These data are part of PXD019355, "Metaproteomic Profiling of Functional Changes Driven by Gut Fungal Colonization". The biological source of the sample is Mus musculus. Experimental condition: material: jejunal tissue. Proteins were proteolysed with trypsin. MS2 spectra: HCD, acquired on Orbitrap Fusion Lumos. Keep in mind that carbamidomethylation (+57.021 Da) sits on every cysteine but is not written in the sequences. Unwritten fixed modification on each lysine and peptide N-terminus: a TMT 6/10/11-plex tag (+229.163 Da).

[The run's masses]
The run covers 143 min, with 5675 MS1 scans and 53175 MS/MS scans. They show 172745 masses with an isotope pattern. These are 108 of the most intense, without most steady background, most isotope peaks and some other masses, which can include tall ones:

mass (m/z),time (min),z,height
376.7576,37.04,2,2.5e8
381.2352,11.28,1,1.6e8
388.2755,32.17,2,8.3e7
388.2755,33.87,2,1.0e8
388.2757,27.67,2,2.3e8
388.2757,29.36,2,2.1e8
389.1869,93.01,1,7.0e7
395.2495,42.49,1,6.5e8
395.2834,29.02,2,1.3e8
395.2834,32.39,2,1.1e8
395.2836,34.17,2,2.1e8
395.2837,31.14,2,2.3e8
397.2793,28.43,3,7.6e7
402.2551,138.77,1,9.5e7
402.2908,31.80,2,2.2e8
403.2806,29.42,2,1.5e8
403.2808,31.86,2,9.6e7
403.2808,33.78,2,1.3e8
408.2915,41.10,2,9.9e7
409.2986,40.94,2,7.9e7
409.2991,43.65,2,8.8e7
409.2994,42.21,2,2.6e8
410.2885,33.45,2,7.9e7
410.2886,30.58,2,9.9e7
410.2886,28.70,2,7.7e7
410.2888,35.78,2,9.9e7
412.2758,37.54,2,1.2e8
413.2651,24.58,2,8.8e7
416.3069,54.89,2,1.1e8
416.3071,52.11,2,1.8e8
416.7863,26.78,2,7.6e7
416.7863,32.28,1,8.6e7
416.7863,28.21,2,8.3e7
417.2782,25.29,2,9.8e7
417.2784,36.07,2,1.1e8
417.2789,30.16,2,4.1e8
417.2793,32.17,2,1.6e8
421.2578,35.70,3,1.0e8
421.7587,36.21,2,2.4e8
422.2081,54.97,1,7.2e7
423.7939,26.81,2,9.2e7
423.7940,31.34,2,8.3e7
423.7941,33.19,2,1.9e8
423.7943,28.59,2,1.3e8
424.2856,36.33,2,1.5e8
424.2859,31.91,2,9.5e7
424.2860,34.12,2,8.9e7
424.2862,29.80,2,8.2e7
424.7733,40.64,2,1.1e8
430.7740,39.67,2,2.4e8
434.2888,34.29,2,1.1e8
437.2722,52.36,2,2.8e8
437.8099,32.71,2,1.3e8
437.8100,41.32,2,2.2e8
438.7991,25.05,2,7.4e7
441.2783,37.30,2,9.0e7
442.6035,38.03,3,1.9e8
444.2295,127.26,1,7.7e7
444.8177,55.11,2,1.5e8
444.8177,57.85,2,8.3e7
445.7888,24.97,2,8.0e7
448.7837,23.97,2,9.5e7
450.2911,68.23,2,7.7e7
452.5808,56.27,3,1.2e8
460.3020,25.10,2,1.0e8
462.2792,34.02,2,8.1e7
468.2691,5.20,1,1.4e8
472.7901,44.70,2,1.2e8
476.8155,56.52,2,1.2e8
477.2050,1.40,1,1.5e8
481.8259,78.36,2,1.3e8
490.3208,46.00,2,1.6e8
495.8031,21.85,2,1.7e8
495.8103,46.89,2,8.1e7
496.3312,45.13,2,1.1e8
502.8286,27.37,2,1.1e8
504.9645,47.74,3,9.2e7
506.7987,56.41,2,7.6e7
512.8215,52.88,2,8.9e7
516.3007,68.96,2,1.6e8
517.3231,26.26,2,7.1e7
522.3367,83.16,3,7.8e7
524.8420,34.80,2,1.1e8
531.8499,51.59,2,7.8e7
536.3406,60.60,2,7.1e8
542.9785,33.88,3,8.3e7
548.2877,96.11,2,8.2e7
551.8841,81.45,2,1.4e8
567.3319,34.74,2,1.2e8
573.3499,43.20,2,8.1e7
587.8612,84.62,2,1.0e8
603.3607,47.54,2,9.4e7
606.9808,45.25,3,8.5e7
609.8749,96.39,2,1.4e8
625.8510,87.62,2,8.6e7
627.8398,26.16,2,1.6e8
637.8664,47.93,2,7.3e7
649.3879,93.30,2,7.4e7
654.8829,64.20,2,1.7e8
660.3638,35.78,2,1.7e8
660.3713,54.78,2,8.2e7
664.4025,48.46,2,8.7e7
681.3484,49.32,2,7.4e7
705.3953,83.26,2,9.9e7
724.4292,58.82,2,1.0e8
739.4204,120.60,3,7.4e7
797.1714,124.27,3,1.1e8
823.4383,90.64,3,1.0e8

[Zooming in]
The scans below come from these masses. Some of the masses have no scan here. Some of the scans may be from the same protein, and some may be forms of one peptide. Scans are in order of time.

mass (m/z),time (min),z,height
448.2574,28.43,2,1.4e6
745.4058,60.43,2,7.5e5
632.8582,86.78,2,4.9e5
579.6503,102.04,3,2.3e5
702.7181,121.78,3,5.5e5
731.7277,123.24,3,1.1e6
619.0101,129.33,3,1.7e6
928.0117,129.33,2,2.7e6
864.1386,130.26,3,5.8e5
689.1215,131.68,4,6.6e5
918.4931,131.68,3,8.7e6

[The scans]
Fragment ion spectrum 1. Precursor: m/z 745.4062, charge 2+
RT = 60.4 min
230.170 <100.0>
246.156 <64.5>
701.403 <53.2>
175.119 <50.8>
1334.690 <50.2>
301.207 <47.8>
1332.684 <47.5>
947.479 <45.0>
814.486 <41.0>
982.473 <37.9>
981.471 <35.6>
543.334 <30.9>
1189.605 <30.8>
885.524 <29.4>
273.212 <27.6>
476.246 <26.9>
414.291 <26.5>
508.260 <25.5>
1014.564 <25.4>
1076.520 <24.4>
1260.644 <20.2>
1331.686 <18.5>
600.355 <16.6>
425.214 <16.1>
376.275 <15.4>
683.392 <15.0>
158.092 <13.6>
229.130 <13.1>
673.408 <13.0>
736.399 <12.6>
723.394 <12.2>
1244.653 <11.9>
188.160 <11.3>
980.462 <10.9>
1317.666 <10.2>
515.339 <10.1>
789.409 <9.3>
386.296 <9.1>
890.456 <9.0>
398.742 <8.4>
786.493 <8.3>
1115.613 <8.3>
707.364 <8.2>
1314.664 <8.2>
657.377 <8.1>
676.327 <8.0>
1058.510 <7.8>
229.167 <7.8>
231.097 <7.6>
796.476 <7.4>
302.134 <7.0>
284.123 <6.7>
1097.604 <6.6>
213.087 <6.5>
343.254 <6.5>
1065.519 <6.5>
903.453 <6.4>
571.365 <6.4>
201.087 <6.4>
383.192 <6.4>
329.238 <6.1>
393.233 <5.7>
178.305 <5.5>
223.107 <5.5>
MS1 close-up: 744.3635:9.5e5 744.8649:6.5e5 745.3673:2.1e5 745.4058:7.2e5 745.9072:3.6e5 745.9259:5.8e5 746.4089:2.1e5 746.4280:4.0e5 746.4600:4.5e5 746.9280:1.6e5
Best match: ALEGTLAETEAR
How sure: 99%
Peaks accounted for: 175.12 [y1]; 246.16 [y2]; 476.25 [y4]; 676.33 [y6]; 789.41 [y7]; 890.46 [y8]; 947.48 [y9]; 1076.52 [y10]; 1189.61 [y11]; 301.21 [b1]; 414.29 [b2]; 543.33 [b3]; 600.36 [b4]; 701.40 [b5]; 814.49 [b6]; 885.52 [b7]; 1014.56 [b8]; 1115.61 [b9]; 1244.65 [b10]; 158.09 [y1-NH3]; 229.13 [y2-NH3]; 1058.51 [y10-H2O]; 683.39 [b5-H2O]; 796.48 [b6-H2O]; 1097.60 [b9-H2O]; 273.21 [a1]; 386.30 [a2]; 515.34 [a3]; 673.41 [a5]; 786.49 [a6]; 736.40 [prec-H2O++]; 201.09 [internal-AE]; 213.09 [internal-ET-H2O]; 231.10 [internal-ET]; 284.12 [internal-AET-H2O]; 302.13 [internal-AET]; 230.17 [cleaved tag]

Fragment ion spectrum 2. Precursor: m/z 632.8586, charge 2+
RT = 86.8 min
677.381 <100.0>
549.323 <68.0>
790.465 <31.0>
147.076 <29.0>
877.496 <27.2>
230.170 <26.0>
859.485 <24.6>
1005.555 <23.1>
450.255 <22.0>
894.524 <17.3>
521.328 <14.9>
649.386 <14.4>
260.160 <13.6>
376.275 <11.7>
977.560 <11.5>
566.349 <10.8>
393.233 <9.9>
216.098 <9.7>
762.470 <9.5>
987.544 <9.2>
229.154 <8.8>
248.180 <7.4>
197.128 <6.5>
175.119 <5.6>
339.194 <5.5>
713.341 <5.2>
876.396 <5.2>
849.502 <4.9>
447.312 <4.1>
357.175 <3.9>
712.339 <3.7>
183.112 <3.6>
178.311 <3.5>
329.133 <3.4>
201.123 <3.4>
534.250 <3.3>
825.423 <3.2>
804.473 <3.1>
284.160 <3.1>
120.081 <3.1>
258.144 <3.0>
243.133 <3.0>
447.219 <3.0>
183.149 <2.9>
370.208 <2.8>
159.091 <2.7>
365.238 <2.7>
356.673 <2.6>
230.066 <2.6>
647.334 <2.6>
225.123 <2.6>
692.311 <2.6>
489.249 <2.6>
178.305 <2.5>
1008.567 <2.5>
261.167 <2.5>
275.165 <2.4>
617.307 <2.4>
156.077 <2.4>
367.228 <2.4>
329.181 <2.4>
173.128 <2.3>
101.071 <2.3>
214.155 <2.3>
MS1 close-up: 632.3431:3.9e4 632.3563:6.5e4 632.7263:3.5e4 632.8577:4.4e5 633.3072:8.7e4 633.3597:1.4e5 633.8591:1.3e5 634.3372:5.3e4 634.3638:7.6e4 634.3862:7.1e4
Best match: YGVQLSQIQ
How sure: 99%
Peaks accounted for: 147.08 [y1]; 260.16 [y2]; 393.23 [b1]; 450.26 [b2]; 549.32 [b3]; 677.38 [b4]; 790.47 [b5]; 877.50 [b6]; 1005.56 [b7]; 243.13 [y2-NH3]; 370.21 [y3-H2O]; 859.49 [b6-H2O]; 987.54 [b7-H2O]; 365.24 [a1]; 521.33 [a3]; 649.39 [a4]; 762.47 [a5]; 849.50 [a6]; 977.56 [a7]; 173.13 [internal-LS-CO]; 183.11 [internal-LS-H2O]; 201.12 [internal-LS]; 216.10 [internal-SQ]; 329.18 [internal-QLS]; 101.07 [Imm-Q]; 230.17 [cleaved tag]

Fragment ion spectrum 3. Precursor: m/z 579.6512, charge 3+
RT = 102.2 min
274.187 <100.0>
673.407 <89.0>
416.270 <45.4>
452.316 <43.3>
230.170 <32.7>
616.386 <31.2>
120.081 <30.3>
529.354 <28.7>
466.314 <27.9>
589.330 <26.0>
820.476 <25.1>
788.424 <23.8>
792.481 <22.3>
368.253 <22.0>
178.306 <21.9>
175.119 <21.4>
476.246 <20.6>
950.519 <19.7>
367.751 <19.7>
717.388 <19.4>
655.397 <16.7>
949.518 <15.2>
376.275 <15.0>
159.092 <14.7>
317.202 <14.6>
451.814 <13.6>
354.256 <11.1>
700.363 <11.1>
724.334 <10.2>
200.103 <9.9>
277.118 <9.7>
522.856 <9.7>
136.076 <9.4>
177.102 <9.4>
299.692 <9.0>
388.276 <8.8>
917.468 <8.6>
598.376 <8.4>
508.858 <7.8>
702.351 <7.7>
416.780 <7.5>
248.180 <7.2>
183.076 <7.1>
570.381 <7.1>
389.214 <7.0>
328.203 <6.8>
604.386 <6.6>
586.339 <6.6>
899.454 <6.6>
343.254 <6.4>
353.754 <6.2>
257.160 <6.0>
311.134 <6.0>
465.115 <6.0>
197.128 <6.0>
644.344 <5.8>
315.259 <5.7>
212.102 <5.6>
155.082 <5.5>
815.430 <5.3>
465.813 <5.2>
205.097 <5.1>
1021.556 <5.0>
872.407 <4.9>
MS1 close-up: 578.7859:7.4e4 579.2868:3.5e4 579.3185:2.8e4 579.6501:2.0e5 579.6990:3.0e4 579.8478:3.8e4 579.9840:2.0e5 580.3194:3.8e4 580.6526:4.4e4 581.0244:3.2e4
Best match: SVISGFEAQLSDVR
How sure: 99%
Peaks accounted for: 175.12 [y1]; 274.19 [y2]; 389.21 [y3]; 476.25 [y4]; 589.33 [y5]; 717.39 [y6]; 788.42 [y7]; 917.47 [y8]; 317.20 [b1]; 416.27 [b2]; 529.35 [b3]; 616.39 [b4]; 673.41 [b5]; 820.48 [b6]; 949.52 [b7]; 257.16 [y2-NH3]; 700.36 [y6-NH3]; 899.45 [y8-H2O]; 598.38 [b4-H2O]; 655.40 [b5-H2O]; 388.28 [a2]; 792.48 [a6]; 177.10 [internal-GF-CO]; 200.10 [internal-AQ]; 205.10 [internal-GF]; 277.12 [internal-FE]; 120.08 [Imm-F]; 230.17 [cleaved tag]

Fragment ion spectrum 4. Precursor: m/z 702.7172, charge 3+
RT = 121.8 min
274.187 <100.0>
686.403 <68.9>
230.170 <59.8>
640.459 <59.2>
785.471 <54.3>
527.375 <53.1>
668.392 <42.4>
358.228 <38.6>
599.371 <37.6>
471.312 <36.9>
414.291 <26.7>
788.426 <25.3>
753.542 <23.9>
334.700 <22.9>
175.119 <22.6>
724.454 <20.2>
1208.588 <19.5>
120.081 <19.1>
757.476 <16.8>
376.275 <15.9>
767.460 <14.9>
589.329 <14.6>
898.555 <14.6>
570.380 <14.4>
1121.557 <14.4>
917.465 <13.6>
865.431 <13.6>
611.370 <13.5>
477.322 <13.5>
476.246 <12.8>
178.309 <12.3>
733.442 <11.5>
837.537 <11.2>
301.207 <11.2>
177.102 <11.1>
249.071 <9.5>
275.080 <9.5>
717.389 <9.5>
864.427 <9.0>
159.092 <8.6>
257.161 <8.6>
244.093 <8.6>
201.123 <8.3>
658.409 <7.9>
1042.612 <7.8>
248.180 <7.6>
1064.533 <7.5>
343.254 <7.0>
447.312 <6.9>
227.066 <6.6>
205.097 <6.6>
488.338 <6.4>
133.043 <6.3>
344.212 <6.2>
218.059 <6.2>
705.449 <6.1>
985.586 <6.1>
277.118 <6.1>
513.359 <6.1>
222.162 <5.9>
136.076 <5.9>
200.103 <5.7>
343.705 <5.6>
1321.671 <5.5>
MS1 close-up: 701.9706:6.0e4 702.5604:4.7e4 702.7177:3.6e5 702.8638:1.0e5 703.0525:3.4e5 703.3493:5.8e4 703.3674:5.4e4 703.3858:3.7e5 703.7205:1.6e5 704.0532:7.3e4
Relative to scan 3, this peptide measures about 369.20 Da heavier. Recurring here: scan 3's y1, y2, y4, y5, y6, y7 and y8. Shifted by that mass: that scan's b1 to 686.40 (b4 here), b2 to 785.47 (b5 here), b3 to 898.56 (b6 here), b4 to 985.59 (b7 here), b5 to 1042.61 (b8 here).
Best match: QIQSVISGFEAQLSDVR
How sure: 99%
Peaks accounted for: 175.12 [y1]; 274.19 [y2]; 476.25 [y4]; 589.33 [y5]; 717.39 [y6]; 788.43 [y7]; 917.47 [y8]; 1064.53 [y9]; 1121.56 [y10]; 1208.59 [y11]; 1321.67 [y12]; 358.23 [b1]; 471.31 [b2]; 599.37 [b3]; 686.40 [b4]; 785.47 [b5]; 898.56 [b6]; 985.59 [b7]; 1042.61 [b8]; 257.16 [y2-NH3]; 668.39 [b4-H2O]; 767.46 [b5-H2O]; 658.41 [a4]; 757.48 [a5]; 177.10 [internal-GF-CO]; 200.10 [internal-AQ]; 201.12 [internal-IS]; 205.10 [internal-GF]; 277.12 [internal-FE]; 120.08 [Imm-F]; 230.17 [cleaved tag]

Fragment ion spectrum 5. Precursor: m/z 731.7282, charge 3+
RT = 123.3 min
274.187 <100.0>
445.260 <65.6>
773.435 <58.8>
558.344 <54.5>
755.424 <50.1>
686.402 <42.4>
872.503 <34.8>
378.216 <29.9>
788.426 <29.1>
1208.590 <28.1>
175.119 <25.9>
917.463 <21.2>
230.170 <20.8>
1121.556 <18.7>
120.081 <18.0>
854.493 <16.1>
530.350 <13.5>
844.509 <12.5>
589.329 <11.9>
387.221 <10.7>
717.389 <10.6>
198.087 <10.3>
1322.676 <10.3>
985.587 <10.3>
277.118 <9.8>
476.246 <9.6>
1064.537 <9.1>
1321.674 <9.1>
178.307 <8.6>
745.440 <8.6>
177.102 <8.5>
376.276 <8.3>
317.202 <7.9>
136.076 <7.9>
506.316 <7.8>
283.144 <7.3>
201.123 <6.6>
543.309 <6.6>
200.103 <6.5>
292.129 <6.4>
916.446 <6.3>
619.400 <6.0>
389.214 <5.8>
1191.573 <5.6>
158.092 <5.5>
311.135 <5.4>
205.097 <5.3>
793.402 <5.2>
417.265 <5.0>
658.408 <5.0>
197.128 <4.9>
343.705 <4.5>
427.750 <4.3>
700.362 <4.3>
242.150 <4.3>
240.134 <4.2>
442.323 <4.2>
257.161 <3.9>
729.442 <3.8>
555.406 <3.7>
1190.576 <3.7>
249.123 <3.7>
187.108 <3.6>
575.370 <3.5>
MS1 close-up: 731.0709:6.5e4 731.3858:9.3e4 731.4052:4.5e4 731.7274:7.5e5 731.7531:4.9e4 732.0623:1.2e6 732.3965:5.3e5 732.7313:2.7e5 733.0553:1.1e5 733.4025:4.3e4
Against scan 4, this peptide measures about 87.03 Da heavier. The peaks in common include that scan's y5, y6, y7, y8, y9, y10, y11 and y12. Shifted by that mass: scan 4's b1 to 445.26 (b2 here), b2 to 558.34 (b3 here), b3 to 686.40 (b4 here), b4 to 773.44 (b5 here), b5 to 872.50 (b6 here).
Best match: SQIQSVISGFEAQLSDVR
How sure: 99%
Peaks accounted for: 175.12 [y1]; 274.19 [y2]; 389.21 [y3]; 476.25 [y4]; 589.33 [y5]; 717.39 [y6]; 788.43 [y7]; 917.46 [y8]; 1064.54 [y9]; 1121.56 [y10]; 1208.59 [y11]; 1321.67 [y12]; 317.20 [b1]; 445.26 [b2]; 558.34 [b3]; 686.40 [b4]; 773.44 [b5]; 872.50 [b6]; 985.59 [b7]; 158.09 [y1-NH3]; 257.16 [y2-NH3]; 700.36 [y6-NH3]; 1190.58 [y11-H2O]; 1191.57 [y11-NH3]; 755.42 [b5-H2O]; 854.49 [b6-H2O]; 417.27 [a2]; 530.35 [a3]; 658.41 [a4]; 745.44 [a5]; 844.51 [a6]; 177.10 [internal-GF-CO]; 187.11 [internal-SV]; 200.10 [internal-AQ]; 201.12 [internal-IS]; 205.10 [internal-GF]; 242.15 [internal-QI]; 249.12 [internal-FE-CO]; 277.12 [internal-FE]; 292.13 [internal-SGF]; 387.22 [internal-SVIS]; 120.08 [Imm-F]; 230.17 [cleaved tag]; 1322.68 [y12 isotope]

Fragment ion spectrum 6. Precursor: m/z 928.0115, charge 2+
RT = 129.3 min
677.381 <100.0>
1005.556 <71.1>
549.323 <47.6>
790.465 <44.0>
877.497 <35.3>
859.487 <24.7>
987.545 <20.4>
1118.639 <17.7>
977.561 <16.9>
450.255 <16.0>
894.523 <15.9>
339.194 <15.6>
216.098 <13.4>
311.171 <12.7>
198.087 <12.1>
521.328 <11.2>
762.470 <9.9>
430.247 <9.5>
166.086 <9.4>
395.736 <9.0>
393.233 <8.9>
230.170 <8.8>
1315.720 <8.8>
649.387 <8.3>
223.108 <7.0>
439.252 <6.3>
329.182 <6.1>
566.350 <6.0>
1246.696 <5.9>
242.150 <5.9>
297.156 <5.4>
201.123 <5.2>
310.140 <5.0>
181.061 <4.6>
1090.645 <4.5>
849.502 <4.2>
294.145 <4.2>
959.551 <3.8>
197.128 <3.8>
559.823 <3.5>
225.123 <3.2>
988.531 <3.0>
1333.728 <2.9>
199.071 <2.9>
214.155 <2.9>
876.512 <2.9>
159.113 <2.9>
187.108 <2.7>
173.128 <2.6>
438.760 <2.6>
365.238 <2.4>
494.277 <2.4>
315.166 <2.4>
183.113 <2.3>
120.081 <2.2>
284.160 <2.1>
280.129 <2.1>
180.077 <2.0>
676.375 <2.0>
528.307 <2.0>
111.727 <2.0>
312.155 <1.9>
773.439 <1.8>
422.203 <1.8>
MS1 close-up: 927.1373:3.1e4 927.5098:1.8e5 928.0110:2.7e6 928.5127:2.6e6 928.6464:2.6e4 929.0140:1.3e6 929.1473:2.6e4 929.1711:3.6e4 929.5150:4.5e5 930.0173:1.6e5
Relative to scan 2, this peptide measures about 590.31 Da heavier. Shared peaks include that scan's b1, b2, b3, b4, b5, b6 and b7.
Best match: YGVQLSQIQSVISGF
How sure: 99%
Peaks accounted for: 166.09 [y1]; 223.11 [y2]; 310.14 [y3]; 393.23 [b1]; 450.26 [b2]; 549.32 [b3]; 677.38 [b4]; 790.47 [b5]; 877.50 [b6]; 1005.56 [b7]; 1118.64 [b8]; 1246.70 [b9]; 1333.73 [b10]; 773.44 [b5-NH3]; 859.49 [b6-H2O]; 987.55 [b7-H2O]; 988.53 [b7-NH3]; 1315.72 [b10-H2O]; 365.24 [a1]; 521.33 [a3]; 649.39 [a4]; 762.47 [a5]; 849.50 [a6]; 977.56 [a7]; 1090.65 [a8]; 159.11 [internal-SV-CO]; 173.13 [internal-LS-CO]; 183.11 [internal-LS-H2O]; 187.11 [internal-SV]; 198.09 [internal-SQ-H2O]; 201.12 [internal-LS]; 214.16 [internal-QL-CO]; 216.10 [internal-SQ]; 242.15 [internal-QL]; 297.16 [internal-QSV-H2O]; 311.17 [internal-QLS-H2O]; 315.17 [internal-QSV]; 329.18 [internal-QLS]; 120.08 [Imm-F]; 230.17 [cleaved tag]

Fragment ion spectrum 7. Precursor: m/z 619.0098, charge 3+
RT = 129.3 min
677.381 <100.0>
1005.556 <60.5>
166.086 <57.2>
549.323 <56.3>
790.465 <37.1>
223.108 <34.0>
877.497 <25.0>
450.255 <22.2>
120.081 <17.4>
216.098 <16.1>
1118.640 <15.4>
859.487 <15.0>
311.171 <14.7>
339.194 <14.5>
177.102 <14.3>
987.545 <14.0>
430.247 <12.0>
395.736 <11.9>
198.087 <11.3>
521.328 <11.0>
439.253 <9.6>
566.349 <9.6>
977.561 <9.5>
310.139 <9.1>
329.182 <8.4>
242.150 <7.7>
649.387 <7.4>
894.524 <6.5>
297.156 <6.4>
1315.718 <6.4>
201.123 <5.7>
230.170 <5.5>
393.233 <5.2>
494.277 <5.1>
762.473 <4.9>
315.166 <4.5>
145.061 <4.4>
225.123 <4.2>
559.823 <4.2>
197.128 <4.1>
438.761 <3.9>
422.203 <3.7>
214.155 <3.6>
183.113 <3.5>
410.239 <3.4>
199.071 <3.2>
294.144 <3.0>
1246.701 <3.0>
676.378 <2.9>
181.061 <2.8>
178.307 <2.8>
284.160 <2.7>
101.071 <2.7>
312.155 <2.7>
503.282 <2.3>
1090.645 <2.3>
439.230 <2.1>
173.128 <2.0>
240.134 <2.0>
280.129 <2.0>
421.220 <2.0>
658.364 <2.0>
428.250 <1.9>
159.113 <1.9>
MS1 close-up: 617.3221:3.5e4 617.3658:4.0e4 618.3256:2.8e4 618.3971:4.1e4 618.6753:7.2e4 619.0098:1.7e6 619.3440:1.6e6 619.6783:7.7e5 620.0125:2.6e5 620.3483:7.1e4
The same neutral mass as scan 6, in a different charge state and at about the same time. Recurring here: scan 6's b5, b6, b7, b8, b9, y1, y2 and y3.
Best match: YGVQLSQIQSVISGF
How sure: 99%
Peaks accounted for: 166.09 [y1]; 223.11 [y2]; 310.14 [y3]; 393.23 [b1]; 450.26 [b2]; 549.32 [b3]; 677.38 [b4]; 790.47 [b5]; 877.50 [b6]; 1005.56 [b7]; 1118.64 [b8]; 1246.70 [b9]; 859.49 [b6-H2O]; 987.55 [b7-H2O]; 1315.72 [b10-H2O]; 521.33 [a3]; 649.39 [a4]; 762.47 [a5]; 977.56 [a7]; 1090.65 [a8]; 145.06 [internal-SG]; 173.13 [internal-LS-CO]; 183.11 [internal-LS-H2O]; 198.09 [internal-SQ-H2O]; 201.12 [internal-LS]; 214.16 [internal-QL-CO]; 216.10 [internal-SQ]; 242.15 [internal-QL]; 297.16 [internal-QSV-H2O]; 311.17 [internal-QLS-H2O]; 315.17 [internal-QSV]; 329.18 [internal-QLS]; 428.25 [internal-VQLS]; 101.07 [Imm-Q]; 120.08 [Imm-F]; 230.17 [cleaved tag]

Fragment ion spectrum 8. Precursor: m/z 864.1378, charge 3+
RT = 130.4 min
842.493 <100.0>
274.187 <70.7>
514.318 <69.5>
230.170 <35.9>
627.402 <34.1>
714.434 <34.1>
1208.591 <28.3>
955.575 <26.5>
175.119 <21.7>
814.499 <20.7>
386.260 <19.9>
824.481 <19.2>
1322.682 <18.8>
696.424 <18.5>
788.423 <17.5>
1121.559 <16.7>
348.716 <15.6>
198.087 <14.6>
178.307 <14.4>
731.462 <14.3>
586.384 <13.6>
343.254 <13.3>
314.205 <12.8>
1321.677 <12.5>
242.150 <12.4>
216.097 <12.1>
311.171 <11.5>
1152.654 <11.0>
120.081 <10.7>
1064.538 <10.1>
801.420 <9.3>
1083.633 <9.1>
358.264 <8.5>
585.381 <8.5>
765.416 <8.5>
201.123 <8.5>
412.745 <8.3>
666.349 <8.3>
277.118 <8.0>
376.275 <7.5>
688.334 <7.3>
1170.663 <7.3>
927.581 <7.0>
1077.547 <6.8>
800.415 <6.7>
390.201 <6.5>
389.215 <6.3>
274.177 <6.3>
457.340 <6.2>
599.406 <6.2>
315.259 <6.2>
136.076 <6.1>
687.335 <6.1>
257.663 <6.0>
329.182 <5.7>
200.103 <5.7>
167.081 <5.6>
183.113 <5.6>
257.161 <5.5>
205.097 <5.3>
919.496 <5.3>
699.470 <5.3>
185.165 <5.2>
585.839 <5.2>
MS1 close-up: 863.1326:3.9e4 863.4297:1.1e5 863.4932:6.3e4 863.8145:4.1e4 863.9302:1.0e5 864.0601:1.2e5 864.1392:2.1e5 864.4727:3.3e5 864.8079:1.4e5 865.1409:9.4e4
Relative to scan 5, the neutral mass is about 397.23 Da heavier. Recurring here: that scan's y1, y2, y3, y7, y9, y10, y11 and y12. Shifted by that mass: that scan's b1 to 714.43 (b5 here), b2 to 842.49 (b6 here), b3 to 955.58 (b7 here), b4 to 1083.63 (b8 here), b5 to 1170.66 (b9 here).
Best match: GVQLSQIQSVISGFEAQLSDVR
How sure: 99%
Peaks accounted for: 175.12 [y1]; 274.19 [y2]; 389.22 [y3]; 788.42 [y7]; 1064.54 [y9]; 1121.56 [y10]; 1208.59 [y11]; 1321.68 [y12]; 386.26 [b2]; 514.32 [b3]; 627.40 [b4]; 714.43 [b5]; 842.49 [b6]; 955.58 [b7]; 1083.63 [b8]; 1170.66 [b9]; 257.16 [y2-NH3]; 696.42 [b5-H2O]; 824.48 [b6-H2O]; 1152.65 [b9-H2O]; 358.26 [a2]; 599.41 [a4]; 814.50 [a6]; 927.58 [a7]; 183.11 [internal-LS-H2O]; 198.09 [internal-SQ-H2O]; 200.10 [internal-AQ]; 201.12 [internal-LS]; 205.10 [internal-GF]; 216.10 [internal-SQ]; 242.15 [internal-QL]; 277.12 [internal-FE]; 311.17 [internal-QLS-H2O]; 329.18 [internal-QLS]; 120.08 [Imm-F]; 230.17 [cleaved tag]; 1322.68 [y12 isotope]

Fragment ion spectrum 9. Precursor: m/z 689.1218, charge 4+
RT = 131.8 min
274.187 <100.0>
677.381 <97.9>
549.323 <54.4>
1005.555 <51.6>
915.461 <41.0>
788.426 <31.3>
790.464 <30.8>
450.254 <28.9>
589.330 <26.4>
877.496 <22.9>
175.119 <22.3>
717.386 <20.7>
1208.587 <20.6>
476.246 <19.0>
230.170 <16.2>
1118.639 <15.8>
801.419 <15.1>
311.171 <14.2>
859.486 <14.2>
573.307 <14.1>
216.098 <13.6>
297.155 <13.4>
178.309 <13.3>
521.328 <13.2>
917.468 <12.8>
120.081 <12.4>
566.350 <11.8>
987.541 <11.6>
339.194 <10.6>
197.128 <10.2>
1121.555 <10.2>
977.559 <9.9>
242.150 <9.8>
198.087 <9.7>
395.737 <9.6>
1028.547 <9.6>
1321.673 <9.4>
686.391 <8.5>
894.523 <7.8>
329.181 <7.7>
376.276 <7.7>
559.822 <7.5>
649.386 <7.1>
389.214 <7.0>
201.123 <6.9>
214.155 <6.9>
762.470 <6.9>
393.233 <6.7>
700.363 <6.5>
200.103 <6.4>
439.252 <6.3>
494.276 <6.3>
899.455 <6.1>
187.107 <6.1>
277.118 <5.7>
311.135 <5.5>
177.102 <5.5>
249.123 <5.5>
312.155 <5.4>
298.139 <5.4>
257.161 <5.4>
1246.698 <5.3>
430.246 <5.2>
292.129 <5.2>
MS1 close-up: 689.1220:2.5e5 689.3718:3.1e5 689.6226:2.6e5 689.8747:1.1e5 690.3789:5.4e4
Relative to scan 8, this peptide measures about 163.07 Da heavier. Recurring here: that scan's y1, y2, y3, y7, y10, y11 and y12. Shifted by that mass: scan 8's b2 to 549.32 (b3 here), b3 to 677.38 (b4 here), b4 to 790.46 (b5 here), b5 to 877.50 (b6 here), b6 to 1005.56 (b7 here).
Best match: YGVQLSQIQSVISGFEAQLSDVR
How sure: 99%
Peaks accounted for: 175.12 [y1]; 274.19 [y2]; 389.21 [y3]; 476.25 [y4]; 589.33 [y5]; 717.39 [y6]; 788.43 [y7]; 917.47 [y8]; 1121.56 [y10]; 1208.59 [y11]; 1321.67 [y12]; 393.23 [b1]; 450.25 [b2]; 549.32 [b3]; 677.38 [b4]; 790.46 [b5]; 877.50 [b6]; 1005.56 [b7]; 1118.64 [b8]; 1246.70 [b9]; 257.16 [y2-NH3]; 700.36 [y6-NH3]; 899.46 [y8-H2O]; 859.49 [b6-H2O]; 987.54 [b7-H2O]; 521.33 [a3]; 649.39 [a4]; 762.47 [a5]; 977.56 [a7]; 187.11 [internal-SV]; 198.09 [internal-SQ-H2O]; 200.10 [internal-AQ]; 201.12 [internal-LS]; 214.16 [internal-QL-CO]; 216.10 [internal-SQ]; 242.15 [internal-QL]; 249.12 [internal-FE-CO]; 277.12 [internal-FE]; 292.13 [internal-SGF]; 311.17 [internal-QLS-H2O]; 329.18 [internal-QLS]; 120.08 [Imm-F]; 230.17 [cleaved tag]

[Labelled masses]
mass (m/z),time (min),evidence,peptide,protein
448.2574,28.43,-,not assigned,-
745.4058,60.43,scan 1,ALEGTLAETEAR,Krt19 (or a close relative)
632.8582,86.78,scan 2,YGVQLSQIQ,Krt19 (or a close relative)
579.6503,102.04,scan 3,SVISGFEAQLSDVR,Krt19 (or a close relative)
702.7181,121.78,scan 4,QIQSVISGFEAQLSDVR,Krt19 (or a close relative)
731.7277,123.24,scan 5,SQIQSVISGFEAQLSDVR,Krt19 (or a close relative)
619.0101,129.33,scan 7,YGVQLSQIQSVISGF,Krt19 (or a close relative)
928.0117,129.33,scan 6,YGVQLSQIQSVISGF,Krt19 (or a close relative)
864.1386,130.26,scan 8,GVQLSQIQSVISGFEAQLSDVR,Krt19 (or a close relative)
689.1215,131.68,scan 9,YGVQLSQIQSVISGFEAQLSDVR,Krt19 (or a close relative)
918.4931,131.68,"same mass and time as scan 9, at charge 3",YGVQLSQIQSVISGFEAQLSDVR,Krt19 (or a close relative)

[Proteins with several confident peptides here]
- Scans 1, 2, 3, 4, 5, 6, 7, 8 and 9: 8 peptides of Keratin, type I cytoskeletal 19 (Krt19, P19001). These scans cover residues 322-356 of its 403 residues.